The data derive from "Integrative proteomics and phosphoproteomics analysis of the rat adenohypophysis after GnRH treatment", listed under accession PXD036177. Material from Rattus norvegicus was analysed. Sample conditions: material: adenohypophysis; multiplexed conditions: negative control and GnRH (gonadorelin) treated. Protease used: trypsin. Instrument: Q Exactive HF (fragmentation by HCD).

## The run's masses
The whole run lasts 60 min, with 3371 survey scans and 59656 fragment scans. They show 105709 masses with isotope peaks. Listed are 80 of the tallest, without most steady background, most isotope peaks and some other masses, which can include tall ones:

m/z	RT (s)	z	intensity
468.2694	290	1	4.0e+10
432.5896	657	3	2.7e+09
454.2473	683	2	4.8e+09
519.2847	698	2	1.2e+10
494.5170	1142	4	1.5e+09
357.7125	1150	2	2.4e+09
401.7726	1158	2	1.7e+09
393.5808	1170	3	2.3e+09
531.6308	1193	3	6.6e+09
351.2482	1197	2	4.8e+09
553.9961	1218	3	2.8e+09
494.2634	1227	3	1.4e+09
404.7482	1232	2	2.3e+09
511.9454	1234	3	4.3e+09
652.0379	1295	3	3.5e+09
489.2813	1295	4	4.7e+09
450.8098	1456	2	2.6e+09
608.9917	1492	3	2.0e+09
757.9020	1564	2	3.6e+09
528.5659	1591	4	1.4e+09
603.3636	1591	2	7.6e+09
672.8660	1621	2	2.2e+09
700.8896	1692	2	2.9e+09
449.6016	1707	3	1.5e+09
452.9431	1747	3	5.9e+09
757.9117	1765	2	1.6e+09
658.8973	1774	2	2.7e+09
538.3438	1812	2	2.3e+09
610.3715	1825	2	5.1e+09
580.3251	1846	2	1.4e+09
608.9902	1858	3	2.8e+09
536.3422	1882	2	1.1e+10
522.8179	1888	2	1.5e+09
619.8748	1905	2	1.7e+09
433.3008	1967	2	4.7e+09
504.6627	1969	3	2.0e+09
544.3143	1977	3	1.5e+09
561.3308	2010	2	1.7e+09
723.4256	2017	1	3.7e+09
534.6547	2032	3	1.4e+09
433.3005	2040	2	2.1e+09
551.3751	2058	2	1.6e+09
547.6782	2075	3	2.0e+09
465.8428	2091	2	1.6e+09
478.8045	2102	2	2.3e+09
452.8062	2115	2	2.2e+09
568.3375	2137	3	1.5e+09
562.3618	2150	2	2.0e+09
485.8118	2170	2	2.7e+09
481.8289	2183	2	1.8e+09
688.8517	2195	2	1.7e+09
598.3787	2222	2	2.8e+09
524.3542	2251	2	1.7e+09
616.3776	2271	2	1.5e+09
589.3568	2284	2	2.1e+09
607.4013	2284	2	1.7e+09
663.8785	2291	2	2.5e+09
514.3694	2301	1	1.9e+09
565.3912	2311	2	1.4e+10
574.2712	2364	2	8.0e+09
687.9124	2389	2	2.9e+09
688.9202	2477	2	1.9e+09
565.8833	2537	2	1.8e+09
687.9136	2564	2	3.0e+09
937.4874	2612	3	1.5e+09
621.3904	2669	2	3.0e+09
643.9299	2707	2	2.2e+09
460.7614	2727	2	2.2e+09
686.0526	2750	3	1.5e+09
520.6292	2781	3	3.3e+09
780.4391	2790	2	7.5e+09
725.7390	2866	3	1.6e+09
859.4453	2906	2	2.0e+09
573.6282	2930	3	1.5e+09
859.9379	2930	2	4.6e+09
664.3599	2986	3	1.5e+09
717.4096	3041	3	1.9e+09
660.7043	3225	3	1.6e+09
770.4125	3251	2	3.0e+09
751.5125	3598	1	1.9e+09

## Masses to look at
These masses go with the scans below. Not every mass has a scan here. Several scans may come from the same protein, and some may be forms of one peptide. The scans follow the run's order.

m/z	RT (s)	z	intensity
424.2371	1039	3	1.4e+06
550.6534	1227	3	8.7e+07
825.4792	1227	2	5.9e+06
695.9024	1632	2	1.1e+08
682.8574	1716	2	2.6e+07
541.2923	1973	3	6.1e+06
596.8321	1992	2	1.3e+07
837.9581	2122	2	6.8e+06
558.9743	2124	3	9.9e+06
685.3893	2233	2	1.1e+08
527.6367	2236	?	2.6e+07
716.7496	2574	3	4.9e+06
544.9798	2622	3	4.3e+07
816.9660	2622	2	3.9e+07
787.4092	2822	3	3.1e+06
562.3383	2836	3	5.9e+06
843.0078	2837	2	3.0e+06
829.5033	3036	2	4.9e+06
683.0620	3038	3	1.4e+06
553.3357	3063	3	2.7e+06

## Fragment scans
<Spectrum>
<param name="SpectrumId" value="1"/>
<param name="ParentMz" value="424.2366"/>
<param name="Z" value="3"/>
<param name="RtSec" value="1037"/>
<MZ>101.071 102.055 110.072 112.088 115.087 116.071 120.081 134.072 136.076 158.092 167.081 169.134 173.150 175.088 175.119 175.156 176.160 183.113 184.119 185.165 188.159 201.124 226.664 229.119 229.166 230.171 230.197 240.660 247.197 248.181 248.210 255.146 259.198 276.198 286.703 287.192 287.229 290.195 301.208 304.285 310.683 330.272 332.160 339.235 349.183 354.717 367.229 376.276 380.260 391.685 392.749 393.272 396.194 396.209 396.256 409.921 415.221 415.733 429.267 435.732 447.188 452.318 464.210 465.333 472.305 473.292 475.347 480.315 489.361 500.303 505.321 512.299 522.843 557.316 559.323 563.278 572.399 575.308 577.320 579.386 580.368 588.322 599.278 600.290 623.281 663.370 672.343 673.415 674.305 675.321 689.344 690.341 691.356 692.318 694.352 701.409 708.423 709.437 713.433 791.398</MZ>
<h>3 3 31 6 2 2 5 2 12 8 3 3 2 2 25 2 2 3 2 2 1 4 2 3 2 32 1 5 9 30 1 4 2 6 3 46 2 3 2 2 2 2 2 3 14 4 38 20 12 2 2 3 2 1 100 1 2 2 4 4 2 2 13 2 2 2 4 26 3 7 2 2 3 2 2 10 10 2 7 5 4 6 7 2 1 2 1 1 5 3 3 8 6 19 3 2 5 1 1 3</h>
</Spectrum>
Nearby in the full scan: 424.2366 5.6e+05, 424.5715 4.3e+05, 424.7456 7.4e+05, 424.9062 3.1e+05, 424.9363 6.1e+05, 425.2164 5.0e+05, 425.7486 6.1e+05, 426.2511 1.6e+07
Candidates:
* (tmt)-HLVEVDSSR (confidence 99%)
Protein: Lamin B2 (Lmnb2, D3ZLC1)
Peak labels:
- 102.055: E immonium
- 110.072: H immonium
- 112.088: R-NH3 immonium
- 158.092: y1-NH3
- 175.119: y1
- 184.119: b1^2+
- 230.171: tag ion
- 240.660: b2^2+
- 290.195: b3^2+
- 332.160: y3-NH3
- 339.235: a1
- 349.183: y3
- 354.717: b4^2+
- 367.229: b1
- 396.194: y7^2+
- 447.188: y4-NH3
- 452.318: a2
- 464.210: y4
- 480.315: b2
- 563.278: y5
- 579.386: b3
- 674.305: y6-H2O
- 692.318: y6
- 708.423: b4
- 791.398: y7

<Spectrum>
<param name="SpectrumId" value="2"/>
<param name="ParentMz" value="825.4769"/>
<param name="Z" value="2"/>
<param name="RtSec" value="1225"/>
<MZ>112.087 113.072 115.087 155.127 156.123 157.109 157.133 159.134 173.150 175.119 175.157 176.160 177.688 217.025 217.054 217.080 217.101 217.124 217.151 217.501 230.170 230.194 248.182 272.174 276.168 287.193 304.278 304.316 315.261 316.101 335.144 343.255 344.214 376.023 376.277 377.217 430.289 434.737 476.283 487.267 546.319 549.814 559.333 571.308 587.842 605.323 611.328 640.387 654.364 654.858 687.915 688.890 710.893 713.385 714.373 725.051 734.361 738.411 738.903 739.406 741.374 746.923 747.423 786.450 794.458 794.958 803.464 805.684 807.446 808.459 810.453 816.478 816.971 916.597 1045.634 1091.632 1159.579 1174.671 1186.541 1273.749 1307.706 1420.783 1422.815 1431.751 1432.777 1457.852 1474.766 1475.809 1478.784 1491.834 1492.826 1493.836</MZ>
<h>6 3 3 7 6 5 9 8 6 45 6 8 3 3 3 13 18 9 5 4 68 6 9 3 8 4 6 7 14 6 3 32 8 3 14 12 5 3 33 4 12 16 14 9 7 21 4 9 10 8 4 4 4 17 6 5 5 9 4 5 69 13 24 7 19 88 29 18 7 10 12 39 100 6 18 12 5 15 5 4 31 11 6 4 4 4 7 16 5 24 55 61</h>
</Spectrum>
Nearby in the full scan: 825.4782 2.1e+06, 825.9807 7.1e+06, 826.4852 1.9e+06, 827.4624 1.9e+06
Candidates:
* (tmt)-ISEK(tmt)EEVTTR (confidence 99%)
Protein: Lamin B2 (Lmnb2, D3ZLC1)
Peak labels:
- 112.087: R-NH3 immonium
- 157.109: y1-H2O
- 175.119: y1
- 230.170: tag ion
- 276.168: y2
- 315.261: a1
- 343.255: b1
- 377.217: y3
- 430.289: b2
- 476.283: y4
- 546.319: y7^2+
- 559.333: b3
- 587.842: b6^2+
- 605.323: y5
- 654.364: y9^2+
- 734.361: y6
- 816.478: precursor-H2O^2+
- 816.971: precursor-NH3^2+
- 916.597: b4
- 1045.634: b5
- 1091.632: y7
- 1174.671: b6
- 1273.749: b7
- 1307.706: y9

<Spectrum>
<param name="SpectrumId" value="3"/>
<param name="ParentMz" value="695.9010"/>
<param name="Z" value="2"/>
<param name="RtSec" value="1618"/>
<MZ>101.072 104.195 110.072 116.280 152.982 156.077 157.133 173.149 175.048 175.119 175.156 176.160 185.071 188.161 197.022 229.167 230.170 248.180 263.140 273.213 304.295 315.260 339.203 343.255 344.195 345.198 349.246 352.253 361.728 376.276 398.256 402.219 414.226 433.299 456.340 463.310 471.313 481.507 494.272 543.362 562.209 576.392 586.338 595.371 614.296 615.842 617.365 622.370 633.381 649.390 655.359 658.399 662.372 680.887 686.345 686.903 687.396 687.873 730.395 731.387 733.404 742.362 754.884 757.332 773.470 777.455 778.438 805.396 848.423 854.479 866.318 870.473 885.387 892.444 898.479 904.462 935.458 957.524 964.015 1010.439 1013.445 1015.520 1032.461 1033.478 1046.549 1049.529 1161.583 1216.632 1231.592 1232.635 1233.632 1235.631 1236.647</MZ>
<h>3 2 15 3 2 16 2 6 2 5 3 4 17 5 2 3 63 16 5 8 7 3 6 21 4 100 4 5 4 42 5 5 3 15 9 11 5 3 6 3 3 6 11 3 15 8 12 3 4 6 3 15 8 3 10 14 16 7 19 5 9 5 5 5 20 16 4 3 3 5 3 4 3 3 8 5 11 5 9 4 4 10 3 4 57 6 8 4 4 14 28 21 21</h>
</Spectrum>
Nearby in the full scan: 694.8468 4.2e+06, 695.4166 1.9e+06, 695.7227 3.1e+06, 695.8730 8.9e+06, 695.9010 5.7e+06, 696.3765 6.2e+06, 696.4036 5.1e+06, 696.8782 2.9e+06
Candidates:
* (tmt)-LISDQNDK(tmt) (confidence 95%)
Protein: Lamin B2 (Lmnb2, D3ZLC1)
Peak labels:
- 101.072: Q immonium
- 230.170: tag ion
- 315.260: a1
- 343.255: b1
- 376.276: y1
- 456.340: b2
- 543.362: b3
- 658.399: b4
- 686.903: precursor-H2O^2+
- 687.396: precursor-NH3^2+
- 733.404: y4
- 848.423: y5
- 935.458: y6
- 1015.520: b7

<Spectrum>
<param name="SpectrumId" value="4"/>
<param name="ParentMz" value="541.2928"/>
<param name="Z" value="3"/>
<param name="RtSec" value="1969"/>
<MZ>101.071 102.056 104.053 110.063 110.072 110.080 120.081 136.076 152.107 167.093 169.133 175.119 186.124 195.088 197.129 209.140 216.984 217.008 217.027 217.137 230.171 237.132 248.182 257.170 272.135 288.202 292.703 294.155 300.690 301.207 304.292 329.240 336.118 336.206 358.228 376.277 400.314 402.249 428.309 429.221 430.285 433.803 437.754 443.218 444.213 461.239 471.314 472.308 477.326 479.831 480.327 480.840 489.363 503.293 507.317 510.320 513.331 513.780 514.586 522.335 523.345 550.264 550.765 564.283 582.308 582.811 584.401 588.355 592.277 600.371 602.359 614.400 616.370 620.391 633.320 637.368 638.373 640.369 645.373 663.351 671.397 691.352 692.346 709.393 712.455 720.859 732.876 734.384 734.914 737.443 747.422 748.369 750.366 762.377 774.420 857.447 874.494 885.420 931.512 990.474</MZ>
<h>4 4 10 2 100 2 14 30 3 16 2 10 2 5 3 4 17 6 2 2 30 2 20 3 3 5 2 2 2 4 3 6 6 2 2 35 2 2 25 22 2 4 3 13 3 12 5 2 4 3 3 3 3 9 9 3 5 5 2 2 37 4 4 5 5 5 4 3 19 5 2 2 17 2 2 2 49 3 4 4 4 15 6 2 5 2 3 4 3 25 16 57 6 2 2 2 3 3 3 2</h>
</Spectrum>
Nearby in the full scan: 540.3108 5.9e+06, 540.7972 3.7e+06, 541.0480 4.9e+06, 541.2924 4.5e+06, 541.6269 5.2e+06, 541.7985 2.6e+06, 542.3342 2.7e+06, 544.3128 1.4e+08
Candidates:
* (tmt)-AC(cam)MVGHVDFK(tmt) (confidence 99%)
Protein: Dual E2 ubiquitin-conjugating enzyme/E3 ubiquitin-protein ligase BIRC6 (Birc6, A0A0G2JZ53)
Peak labels:
- 104.053: M immonium
- 110.072: H immonium
- 120.081: F immonium
- 167.093: int GH-CO
- 195.088: int GH
- 230.171: tag ion
- 294.155: int VGH
- 301.207: b1
- 376.277: y1
- 437.754: y5^2+
- 443.218: b6^2+
- 461.239: b2
- 523.345: y2
- 550.264: b8^2+
- 550.765: b8^2+ iso1
- 564.283: a3
- 592.277: b3
- 638.373: y3
- 663.351: a4
- 691.352: b4
- 737.443: y4
- 748.369: b5
- 874.494: y5
- 885.420: b6
- 931.512: y6

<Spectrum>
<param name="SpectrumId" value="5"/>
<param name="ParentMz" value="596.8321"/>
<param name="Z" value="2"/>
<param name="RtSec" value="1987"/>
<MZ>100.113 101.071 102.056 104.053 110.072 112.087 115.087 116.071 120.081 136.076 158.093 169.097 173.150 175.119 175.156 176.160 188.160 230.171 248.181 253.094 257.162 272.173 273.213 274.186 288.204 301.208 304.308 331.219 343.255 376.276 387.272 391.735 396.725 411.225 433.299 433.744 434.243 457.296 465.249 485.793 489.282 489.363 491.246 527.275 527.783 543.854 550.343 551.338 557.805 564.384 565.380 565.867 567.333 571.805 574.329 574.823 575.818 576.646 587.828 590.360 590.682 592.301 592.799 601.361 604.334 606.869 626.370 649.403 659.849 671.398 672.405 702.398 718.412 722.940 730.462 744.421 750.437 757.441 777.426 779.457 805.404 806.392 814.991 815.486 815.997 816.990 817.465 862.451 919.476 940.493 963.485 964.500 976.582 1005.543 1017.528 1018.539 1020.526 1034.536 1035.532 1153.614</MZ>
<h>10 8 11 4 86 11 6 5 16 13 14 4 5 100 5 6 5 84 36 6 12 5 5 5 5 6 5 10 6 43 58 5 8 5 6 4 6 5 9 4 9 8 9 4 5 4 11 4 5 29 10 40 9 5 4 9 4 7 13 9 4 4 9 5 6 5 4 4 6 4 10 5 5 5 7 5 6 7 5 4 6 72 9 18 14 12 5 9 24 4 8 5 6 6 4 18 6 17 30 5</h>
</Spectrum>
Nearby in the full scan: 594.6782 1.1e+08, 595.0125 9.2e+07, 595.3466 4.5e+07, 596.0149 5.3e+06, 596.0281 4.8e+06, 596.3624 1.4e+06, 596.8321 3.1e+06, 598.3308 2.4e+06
Candidates:
* (tmt)-TC(cam)LSDIVR (confidence 99%)
Protein: Dual E2 ubiquitin-conjugating enzyme/E3 ubiquitin-protein ligase BIRC6 (Birc6, A0A0G2JZ53)
Peak labels:
- 112.087: R-NH3 immonium
- 158.093: y1-NH3
- 175.119: y1
- 230.171: tag ion
- 257.162: y2-NH3
- 274.186: y2
- 331.219: b1
- 387.272: y3
- 491.246: b2
- 587.828: precursor-H2O^2+
- 604.334: b3
- 806.392: b5
- 862.451: y7
- 919.476: b6
- 1018.539: b7

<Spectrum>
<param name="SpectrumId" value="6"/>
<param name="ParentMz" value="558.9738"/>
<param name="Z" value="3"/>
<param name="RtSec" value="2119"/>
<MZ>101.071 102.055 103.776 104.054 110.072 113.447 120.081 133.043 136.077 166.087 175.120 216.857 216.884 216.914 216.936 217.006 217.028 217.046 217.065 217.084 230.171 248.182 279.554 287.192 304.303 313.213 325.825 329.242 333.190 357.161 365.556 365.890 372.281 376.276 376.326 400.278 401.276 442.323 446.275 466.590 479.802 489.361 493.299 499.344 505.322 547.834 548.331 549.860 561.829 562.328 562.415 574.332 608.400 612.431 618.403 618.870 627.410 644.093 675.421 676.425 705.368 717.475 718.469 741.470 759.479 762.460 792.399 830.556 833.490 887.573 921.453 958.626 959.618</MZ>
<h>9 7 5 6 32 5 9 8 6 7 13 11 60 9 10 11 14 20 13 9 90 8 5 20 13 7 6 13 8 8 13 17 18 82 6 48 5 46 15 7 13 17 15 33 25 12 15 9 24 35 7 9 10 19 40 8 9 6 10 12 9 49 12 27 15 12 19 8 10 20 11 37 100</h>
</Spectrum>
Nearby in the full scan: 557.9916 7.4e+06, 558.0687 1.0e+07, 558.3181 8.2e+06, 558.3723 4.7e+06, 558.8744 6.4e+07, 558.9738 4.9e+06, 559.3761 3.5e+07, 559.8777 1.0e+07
Candidates:
* (tmt)-VIPSQESMQLASR (confidence 90%)
Protein: Esterase OVCA2 (Ovca2, A6HGP6)
Peak labels:
- 101.071: Q immonium
- 102.055: E immonium
- 104.054: M immonium
- 175.120: y1
- 230.171: tag ion
- 329.242: b1
- 333.190: y3
- 442.323: b2
- 446.275: y4
- 574.332: y5
- 608.400: b4-H2O
- 705.368: y6
- 792.399: y7
- 921.453: y8

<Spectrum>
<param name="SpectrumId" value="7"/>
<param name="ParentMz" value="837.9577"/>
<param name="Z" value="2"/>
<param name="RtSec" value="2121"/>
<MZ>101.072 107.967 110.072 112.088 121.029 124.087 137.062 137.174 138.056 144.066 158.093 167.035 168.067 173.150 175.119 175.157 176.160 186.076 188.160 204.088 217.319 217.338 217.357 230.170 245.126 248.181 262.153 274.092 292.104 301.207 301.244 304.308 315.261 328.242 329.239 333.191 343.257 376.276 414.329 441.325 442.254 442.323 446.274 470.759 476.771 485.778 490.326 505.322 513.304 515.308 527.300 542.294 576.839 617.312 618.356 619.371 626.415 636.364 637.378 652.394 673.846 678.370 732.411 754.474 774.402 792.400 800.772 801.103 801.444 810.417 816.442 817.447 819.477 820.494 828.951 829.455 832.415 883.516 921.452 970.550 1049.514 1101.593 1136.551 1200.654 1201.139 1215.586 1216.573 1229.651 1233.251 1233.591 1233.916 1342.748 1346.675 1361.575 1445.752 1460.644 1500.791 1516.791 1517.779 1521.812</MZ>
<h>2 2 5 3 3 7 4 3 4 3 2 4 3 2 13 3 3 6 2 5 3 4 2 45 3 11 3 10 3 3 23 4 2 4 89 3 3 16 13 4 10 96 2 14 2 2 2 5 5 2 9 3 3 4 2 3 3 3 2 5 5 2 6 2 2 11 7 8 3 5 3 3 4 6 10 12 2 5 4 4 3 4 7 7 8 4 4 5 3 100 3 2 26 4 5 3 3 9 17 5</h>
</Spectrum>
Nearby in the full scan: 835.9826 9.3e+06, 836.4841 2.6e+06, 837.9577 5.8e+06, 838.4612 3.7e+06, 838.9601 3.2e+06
The same neutral mass as scan 6, at another charge and at about the same time. The peaks in common include scan 6's b1, b2, y1, y3, y4, y7 and y8.
Candidates:
* (tmt)-VIPSQESMQLASR (confidence 99%)
Protein: Esterase OVCA2 (Ovca2, A6HGP6)
Peak labels:
- 101.072: Q immonium
- 112.088: R-NH3 immonium
- 158.093: y1-NH3
- 175.119: y1
- 230.170: tag ion
- 245.126: y2-NH3
- 262.153: y2
- 301.244: a1
- 329.239: b1
- 333.191: y3
- 414.329: a2
- 442.323: b2
- 446.274: y4
- 617.312: y11^2+
- 626.415: b4
- 673.846: y12^2+
- 754.474: b5
- 774.402: y7-H2O
- 792.400: y7
- 828.951: precursor-H2O^2+
- 829.455: precursor-NH3^2+
- 883.516: b6
- 921.452: y8
- 970.550: b7
- 1049.514: y9
- 1101.593: b8
- 1136.551: y10
- 1215.586: y11-H2O
- 1216.573: y11-NH3
- 1229.651: b9
- 1233.591: y11
- 1342.748: b10
- 1346.675: y12
- 1500.791: b12

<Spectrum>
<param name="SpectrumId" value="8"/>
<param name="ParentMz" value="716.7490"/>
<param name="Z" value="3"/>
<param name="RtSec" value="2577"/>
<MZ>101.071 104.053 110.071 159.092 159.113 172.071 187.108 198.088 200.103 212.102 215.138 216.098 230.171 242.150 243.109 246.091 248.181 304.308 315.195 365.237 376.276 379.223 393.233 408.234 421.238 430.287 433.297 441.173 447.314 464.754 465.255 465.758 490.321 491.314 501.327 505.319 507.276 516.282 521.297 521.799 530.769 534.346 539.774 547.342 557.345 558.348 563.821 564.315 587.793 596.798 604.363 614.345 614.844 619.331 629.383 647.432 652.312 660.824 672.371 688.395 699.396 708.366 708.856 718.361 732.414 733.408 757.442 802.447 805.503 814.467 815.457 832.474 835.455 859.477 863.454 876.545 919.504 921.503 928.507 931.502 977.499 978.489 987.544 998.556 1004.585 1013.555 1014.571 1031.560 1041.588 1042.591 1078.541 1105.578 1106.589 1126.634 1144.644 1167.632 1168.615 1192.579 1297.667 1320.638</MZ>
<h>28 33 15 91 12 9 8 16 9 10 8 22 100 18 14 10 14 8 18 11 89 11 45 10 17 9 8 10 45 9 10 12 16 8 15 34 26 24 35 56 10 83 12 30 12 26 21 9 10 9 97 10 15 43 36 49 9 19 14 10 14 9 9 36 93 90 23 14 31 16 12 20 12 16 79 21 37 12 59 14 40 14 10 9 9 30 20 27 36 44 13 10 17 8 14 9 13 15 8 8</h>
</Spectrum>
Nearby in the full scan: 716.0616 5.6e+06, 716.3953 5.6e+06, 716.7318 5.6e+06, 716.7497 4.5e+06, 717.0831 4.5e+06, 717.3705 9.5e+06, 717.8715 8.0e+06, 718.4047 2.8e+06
Candidates:
* (tmt)-VIDGTSGATLQASALSAK(tmt) (confidence 99%)
Protein: Dual E2 ubiquitin-conjugating enzyme/E3 ubiquitin-protein ligase BIRC6 (Birc6, A0A0G2JZ53)
Peak labels:
- 101.071: Q immonium
- 230.171: tag ion
- 376.276: y1
- 430.287: y2-NH3
- 447.314: y2
- 534.346: y3
- 557.345: b3
- 647.432: y4
- 802.447: b6
- 805.503: y6
- 859.477: b7
- 876.545: y7
- 1004.585: y8
- 1013.555: b9-H2O
- 1031.560: b9
- 1126.634: b10-H2O
- 1144.644: b10

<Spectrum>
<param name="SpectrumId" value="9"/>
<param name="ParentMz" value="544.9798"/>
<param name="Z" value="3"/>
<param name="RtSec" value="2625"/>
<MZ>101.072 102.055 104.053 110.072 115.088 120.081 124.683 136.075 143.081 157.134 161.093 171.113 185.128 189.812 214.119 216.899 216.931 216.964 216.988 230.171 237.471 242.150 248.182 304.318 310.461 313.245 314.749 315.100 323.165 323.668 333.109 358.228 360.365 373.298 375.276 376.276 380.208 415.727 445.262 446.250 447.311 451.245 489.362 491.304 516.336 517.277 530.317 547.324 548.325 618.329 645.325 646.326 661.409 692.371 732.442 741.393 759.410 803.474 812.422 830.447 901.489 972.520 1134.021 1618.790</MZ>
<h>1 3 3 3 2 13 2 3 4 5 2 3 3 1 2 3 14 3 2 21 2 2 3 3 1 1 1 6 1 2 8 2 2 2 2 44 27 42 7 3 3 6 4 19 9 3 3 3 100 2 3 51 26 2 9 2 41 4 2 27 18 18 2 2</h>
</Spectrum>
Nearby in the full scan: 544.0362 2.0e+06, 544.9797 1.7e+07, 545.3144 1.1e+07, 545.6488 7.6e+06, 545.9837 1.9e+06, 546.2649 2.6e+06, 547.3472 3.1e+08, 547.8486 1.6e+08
Candidates:
* (tmt)-SEAELAAALGDK(tmt) (confidence 99%)
Protein: Lamin B2 (Lmnb2, D3ZLC1)
Peak labels:
- 102.055: E immonium
- 115.088: int AA-CO
- 143.081: int AA
- 157.134: int LA-CO
- 171.113: int LG
- 185.128: int LA
- 214.119: int AAA
- 230.171: tag ion
- 242.150: int ALG
- 376.276: y1
- 446.250: b2
- 491.304: y2
- 530.317: y3-H2O
- 548.325: y3
- 618.329: a4
- 646.326: b4
- 661.409: y4
- 732.442: y5
- 741.393: b5-H2O
- 759.410: b5
- 830.447: b6
- 901.489: b7
- 972.520: b8

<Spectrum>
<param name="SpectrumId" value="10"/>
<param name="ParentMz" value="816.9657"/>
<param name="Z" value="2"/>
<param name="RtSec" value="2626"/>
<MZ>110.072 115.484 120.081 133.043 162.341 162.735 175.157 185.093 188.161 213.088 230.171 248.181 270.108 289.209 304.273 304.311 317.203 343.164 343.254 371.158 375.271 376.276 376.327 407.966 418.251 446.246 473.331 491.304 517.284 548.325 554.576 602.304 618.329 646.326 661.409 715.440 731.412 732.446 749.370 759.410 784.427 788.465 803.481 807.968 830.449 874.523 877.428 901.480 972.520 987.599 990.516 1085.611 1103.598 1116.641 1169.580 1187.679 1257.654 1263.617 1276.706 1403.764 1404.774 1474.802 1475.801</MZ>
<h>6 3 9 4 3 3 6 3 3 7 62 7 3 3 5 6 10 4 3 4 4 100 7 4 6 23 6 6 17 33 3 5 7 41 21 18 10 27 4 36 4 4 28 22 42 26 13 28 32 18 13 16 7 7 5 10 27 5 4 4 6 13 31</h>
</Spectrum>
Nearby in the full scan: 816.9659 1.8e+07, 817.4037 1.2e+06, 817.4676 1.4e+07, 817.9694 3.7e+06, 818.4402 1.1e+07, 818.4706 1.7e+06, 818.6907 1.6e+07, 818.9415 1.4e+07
Same neutral mass as scan 9, in a different charge state and at about the same time. Shared peaks include scan 9's b6, b7, b8, y1, y2, y3, y4 and y5.
Candidates:
* (tmt)-SEAELAAALGDK(tmt) (confidence 99%)
Protein: Lamin B2 (Lmnb2, D3ZLC1)
Peak labels:
- 230.171: tag ion
- 289.209: a1
- 317.203: b1
- 376.276: y1
- 418.251: a2
- 446.246: b2
- 491.304: y2
- 517.284: b3
- 548.325: y3
- 618.329: a4
- 646.326: b4
- 661.409: y4
- 731.412: a5
- 732.446: y5
- 759.410: b5
- 803.481: y6
- 807.968: precursor-H2O^2+
- 830.449: b6
- 874.523: y7
- 901.480: b7
- 972.520: b8
- 987.599: y8
- 1085.611: b9
- 1116.641: y9
- 1187.679: y10
- 1257.654: b11

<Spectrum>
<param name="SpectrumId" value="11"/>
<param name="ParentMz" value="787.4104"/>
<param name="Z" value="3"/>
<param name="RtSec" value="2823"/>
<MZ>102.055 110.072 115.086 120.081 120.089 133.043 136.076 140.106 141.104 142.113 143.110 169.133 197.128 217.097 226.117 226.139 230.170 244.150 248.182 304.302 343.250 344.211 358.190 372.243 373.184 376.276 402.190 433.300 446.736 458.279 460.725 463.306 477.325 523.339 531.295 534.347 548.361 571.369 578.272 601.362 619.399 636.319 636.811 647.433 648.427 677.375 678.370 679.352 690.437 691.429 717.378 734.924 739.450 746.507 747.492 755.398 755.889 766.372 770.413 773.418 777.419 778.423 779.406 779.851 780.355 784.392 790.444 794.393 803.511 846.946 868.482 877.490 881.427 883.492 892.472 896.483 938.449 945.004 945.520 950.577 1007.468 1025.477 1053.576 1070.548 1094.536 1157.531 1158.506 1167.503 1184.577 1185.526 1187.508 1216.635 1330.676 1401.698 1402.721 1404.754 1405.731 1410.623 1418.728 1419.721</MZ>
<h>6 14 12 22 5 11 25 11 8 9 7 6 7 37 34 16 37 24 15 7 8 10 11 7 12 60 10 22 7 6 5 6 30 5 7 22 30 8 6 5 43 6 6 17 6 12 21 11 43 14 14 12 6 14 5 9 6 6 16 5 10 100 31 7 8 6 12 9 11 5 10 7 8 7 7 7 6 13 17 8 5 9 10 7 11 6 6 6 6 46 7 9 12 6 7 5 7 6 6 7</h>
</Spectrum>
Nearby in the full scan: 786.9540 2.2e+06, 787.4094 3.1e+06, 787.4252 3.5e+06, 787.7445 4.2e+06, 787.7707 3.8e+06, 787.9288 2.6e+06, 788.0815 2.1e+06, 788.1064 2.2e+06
Candidates:
* (tmt)-ISC(cam)FGSGSC(cam)PQFLAAATK(tmt) (confidence 99%)
Protein: Dual E2 ubiquitin-conjugating enzyme/E3 ubiquitin-protein ligase BIRC6 (Birc6, A0A0G2JZ53)
Peak labels:
- 120.081: F immonium
- 133.043: C(cam) immonium
- 230.170: tag ion
- 343.250: b1
- 373.184: int PQF
- 376.276: y1
- 477.325: y2
- 548.361: y3
- 619.399: y4
- 690.437: y5
- 794.393: b5
- 803.511: y6
- 881.427: b6
- 938.449: b7
- 950.577: y7
- 1007.468: b8-H2O
- 1025.477: b8
- 1167.503: b9-H2O
- 1185.526: b9
- 1404.754: y11-H2O
- 1405.731: y11-NH3
- 1410.623: b11

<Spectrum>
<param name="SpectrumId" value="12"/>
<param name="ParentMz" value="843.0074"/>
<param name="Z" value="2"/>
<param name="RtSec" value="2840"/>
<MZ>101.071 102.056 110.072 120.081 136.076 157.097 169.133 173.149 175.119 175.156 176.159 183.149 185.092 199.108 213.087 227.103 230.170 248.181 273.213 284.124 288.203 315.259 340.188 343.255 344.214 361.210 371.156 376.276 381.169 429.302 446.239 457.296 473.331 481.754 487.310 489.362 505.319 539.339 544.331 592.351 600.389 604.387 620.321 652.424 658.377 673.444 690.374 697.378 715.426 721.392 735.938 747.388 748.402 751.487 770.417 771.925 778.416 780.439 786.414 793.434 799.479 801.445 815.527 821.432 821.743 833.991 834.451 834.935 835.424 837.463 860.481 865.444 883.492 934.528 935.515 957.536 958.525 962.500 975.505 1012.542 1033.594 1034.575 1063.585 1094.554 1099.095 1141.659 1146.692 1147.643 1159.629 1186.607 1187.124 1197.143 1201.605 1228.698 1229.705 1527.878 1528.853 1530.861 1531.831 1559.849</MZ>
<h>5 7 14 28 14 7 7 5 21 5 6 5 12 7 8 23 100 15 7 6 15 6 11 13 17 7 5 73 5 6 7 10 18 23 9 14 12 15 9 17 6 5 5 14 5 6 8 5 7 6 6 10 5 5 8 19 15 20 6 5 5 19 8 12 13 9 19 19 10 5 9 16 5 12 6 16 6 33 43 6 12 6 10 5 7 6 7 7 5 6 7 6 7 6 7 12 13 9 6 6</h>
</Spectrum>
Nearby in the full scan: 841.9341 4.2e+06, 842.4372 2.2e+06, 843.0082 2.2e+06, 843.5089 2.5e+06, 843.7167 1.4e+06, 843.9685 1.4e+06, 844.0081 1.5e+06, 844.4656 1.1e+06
Candidates:
* (tmt)-NLSGGYLVLYK(tmt) (confidence 99%)
Protein: Dual E2 ubiquitin-conjugating enzyme/E3 ubiquitin-protein ligase BIRC6 (Birc6, A0A0G2JZ53)
Peak labels:
- 136.076: Y immonium
- 230.170: tag ion
- 344.214: b1
- 376.276: y1
- 429.302: a2
- 457.296: b2
- 539.339: y2
- 544.331: b3
- 652.424: y3
- 658.377: b5
- 751.487: y4
- 821.432: b6
- 833.991: precursor-H2O^2+
- 934.528: b7
- 1033.594: b8
- 1146.692: b9
- 1228.698: y9
- 1229.705: y9 iso1

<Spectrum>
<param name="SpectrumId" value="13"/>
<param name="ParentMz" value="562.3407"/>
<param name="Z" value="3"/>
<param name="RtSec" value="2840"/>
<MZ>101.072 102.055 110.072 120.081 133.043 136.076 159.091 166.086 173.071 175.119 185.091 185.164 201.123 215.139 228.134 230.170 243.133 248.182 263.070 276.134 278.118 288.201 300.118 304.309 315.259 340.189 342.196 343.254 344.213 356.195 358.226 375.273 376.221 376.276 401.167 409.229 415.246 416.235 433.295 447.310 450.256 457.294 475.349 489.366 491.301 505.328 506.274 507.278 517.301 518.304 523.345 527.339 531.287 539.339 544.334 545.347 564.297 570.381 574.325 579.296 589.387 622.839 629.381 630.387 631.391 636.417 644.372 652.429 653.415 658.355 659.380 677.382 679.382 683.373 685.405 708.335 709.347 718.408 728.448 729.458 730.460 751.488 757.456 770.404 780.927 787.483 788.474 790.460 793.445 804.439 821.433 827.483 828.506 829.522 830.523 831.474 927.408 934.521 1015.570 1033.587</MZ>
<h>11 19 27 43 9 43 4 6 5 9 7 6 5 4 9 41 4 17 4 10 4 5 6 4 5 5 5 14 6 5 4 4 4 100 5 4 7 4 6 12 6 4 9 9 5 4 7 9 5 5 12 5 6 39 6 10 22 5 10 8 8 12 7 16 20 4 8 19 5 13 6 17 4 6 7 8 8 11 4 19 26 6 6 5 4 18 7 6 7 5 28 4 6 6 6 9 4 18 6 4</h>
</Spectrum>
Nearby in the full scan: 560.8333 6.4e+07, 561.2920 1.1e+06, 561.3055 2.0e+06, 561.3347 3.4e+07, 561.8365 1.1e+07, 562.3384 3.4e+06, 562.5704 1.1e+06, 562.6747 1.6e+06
Same neutral mass as scan 12, at another charge and at about the same time. Recurring here: scan 12's b3, b6, b7, b8, y1, y2, y3 and y4.
Candidates:
* (tmt)-NLSGGYLVLYK(tmt) (confidence 99%)
Protein: Dual E2 ubiquitin-conjugating enzyme/E3 ubiquitin-protein ligase BIRC6 (Birc6, A0A0G2JZ53)
Peak labels:
- 136.076: Y immonium
- 230.170: tag ion
- 344.213: b1
- 376.221: int YLV
- 376.276: y1
- 457.294: b2
- 539.339: y2
- 544.334: b3
- 652.429: y3
- 751.488: y4
- 793.445: a6
- 821.433: b6
- 934.521: b7
- 1015.570: b8-H2O
- 1033.587: b8

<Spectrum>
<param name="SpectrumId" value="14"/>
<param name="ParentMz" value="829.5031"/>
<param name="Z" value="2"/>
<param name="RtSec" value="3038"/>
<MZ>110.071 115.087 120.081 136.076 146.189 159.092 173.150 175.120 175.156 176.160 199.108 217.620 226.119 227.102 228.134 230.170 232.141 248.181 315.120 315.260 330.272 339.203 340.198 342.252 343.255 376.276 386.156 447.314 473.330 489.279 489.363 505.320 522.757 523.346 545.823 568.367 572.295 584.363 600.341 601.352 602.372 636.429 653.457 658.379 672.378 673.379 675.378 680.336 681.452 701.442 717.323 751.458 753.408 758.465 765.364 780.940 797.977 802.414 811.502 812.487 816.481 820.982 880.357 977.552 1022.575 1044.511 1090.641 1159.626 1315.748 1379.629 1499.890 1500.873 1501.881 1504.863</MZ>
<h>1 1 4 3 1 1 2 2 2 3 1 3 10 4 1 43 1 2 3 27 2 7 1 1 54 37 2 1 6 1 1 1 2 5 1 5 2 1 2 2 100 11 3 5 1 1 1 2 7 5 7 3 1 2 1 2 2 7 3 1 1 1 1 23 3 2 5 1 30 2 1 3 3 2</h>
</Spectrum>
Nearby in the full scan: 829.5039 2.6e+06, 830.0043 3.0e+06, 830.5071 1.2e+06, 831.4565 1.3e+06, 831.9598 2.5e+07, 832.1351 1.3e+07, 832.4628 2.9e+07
Candidates:
* (tmt)-IPQLPEDLFK(tmt) (confidence 99%)
Protein: Exportin-4 (Xpo4, A0ABK0LER7)
Peak labels:
- 120.081: F immonium
- 199.108: int PE-CO
- 226.119: int PQ
- 227.102: int PE
- 230.170: tag ion
- 315.260: a1
- 339.203: int PQL
- 343.255: b1
- 376.276: y1
- 489.279: y6^2+
- 523.346: y2
- 545.823: y7^2+
- 568.367: b3
- 636.429: y3
- 653.457: a4
- 658.379: y9^2+
- 681.452: b4
- 751.458: y4
- 820.982: precursor-NH3^2+
- 977.552: y6
- 1022.575: b7
- 1090.641: y7
- 1315.748: y9

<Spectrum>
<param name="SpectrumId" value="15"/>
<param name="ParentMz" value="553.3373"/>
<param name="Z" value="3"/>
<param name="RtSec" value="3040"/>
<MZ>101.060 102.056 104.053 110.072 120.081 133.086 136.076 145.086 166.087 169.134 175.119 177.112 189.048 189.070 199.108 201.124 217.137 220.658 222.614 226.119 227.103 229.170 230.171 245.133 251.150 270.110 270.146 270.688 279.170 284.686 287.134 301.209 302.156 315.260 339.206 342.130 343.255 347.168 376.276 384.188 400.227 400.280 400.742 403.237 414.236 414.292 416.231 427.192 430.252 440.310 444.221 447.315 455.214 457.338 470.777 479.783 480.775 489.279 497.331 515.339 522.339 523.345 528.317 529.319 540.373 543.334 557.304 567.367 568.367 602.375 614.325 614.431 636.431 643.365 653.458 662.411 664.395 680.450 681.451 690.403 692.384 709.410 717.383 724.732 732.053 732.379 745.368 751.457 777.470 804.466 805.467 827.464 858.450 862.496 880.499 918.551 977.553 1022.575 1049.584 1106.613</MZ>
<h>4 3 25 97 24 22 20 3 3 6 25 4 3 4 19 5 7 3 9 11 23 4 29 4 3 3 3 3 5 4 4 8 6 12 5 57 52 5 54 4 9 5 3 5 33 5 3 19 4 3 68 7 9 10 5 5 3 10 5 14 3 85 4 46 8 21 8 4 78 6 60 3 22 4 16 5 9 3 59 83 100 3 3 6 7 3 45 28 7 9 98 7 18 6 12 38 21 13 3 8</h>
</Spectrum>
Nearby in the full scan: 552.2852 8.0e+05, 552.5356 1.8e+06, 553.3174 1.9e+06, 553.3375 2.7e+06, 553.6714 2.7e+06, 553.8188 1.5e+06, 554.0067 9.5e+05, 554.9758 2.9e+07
The same neutral mass as scan 14, at another charge and at about the same time. Recurring here: that scan's b4, b7, y1, y2, y3, y4, y6 and y6^2+.
Candidates:
* (tmt)-IPQLPEDLFK(tmt) (confidence 99%)
Protein: Exportin-4 (Xpo4, A0ABK0LER7)
Peak labels:
- 102.056: E immonium
- 120.081: F immonium
- 230.171: tag ion
- 315.260: a1
- 339.206: int PQL
- 342.130: int PED
- 343.255: b1
- 376.276: y1
- 440.310: b2
- 455.214: int LPED
- 489.279: y6^2+
- 523.345: y2
- 540.373: a3
- 568.367: b3
- 636.431: y3
- 653.458: a4
- 681.451: b4
- 751.457: y4
- 862.496: y5-H2O
- 880.499: y5
- 977.553: y6
- 1022.575: b7

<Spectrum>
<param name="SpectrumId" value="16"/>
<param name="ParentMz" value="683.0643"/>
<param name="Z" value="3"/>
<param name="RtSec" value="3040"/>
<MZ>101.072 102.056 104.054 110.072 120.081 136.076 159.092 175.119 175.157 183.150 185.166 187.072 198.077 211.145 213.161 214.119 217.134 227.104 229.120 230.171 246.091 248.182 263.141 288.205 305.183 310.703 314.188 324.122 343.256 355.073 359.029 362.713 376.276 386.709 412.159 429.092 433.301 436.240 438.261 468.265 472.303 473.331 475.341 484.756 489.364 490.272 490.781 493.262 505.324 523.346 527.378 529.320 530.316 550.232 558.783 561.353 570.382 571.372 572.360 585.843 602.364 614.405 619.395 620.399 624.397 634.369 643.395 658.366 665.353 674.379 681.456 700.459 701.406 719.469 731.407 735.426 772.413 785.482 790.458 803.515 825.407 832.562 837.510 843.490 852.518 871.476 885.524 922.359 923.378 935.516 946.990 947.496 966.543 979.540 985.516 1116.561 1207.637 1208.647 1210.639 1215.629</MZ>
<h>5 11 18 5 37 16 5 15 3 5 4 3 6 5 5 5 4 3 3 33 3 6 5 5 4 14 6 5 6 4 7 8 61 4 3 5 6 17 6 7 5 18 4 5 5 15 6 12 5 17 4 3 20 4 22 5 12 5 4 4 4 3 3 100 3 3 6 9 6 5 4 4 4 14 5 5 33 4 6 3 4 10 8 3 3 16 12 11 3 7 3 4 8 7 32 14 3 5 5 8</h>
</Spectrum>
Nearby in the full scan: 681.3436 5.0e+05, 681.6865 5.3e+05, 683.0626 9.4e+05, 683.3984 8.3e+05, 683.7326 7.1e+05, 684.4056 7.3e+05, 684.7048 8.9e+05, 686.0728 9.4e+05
Candidates:
* (tmt)-ELGENVNMVLVPFK(tmt) (confidence 98%)
Protein: CMP-N-acetylneuraminate-beta-galactosamide-alpha-2,3-sialyltransferase 1 (St3gal1, Q6H8N0)
Peak labels:
- 102.056: E immonium
- 104.054: M immonium
- 120.081: F immonium
- 185.166: int VL-CO
- 187.072: int GE
- 213.161: int VL
- 214.119: int NV
- 230.171: tag ion
- 246.091: int NM
- 310.703: y3^2+
- 376.276: y1
- 472.303: b2
- 523.346: y2
- 529.320: b3
- 620.399: y3
- 658.366: b4
- 719.469: y4
- 772.413: b5
- 832.562: y5
- 871.476: b6
- 985.516: b7
- 1116.561: b8
- 1215.629: b9

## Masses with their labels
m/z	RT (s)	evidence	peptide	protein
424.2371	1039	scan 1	(tmt)-HLVEVDSSR	Lmnb2
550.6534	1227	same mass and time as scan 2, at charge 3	(tmt)-ISEK(tmt)EEVTTR	Lmnb2
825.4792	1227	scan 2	(tmt)-ISEK(tmt)EEVTTR	Lmnb2
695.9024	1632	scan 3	(tmt)-LISDQNDK(tmt)	Lmnb2
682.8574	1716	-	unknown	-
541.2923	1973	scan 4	(tmt)-AC(cam)MVGHVDFK(tmt)	Birc6
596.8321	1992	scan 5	(tmt)-TC(cam)LSDIVR	Birc6
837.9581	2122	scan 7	(tmt)-VIPSQESMQLASR	Ovca2
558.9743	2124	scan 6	(tmt)-VIPSQESMQLASR	Ovca2
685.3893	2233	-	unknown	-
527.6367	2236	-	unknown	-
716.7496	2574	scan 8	(tmt)-VIDGTSGATLQASALSAK(tmt)	Birc6
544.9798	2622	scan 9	(tmt)-SEAELAAALGDK(tmt)	Lmnb2
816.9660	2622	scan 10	(tmt)-SEAELAAALGDK(tmt)	Lmnb2
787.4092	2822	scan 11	(tmt)-ISC(cam)FGSGSC(cam)PQFLAAATK(tmt)	Birc6
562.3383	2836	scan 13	(tmt)-NLSGGYLVLYK(tmt)	Birc6
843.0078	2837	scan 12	(tmt)-NLSGGYLVLYK(tmt)	Birc6
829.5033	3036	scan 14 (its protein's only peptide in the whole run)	(tmt)-IPQLPEDLFK(tmt)	Xpo4 (rests on one peptide)
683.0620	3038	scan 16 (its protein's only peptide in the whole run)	(tmt)-ELGENVNMVLVPFK(tmt)	St3gal1 (rests on one peptide)
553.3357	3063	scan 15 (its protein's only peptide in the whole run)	(tmt)-IPQLPEDLFK(tmt)	Xpo4 (rests on one peptide)

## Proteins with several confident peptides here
- Scans 1, 2, 3, 9 and 10: 4 peptides of Lamin B2 (Lmnb2, D3ZLC1). These scans cover residues 74-83, 155-166, 236-244 and 287-294 of its 640 residues.
- Scans 4, 5, 8, 11, 12 and 13: 5 peptides of Dual E2 ubiquitin-conjugating enzyme/E3 ubiquitin-protein ligase BIRC6 (Birc6, A0A0G2JZ53). These scans cover residues 153-170, 448-465, 879-889, 1158-1167 and 1457-1464 of its 4949 residues.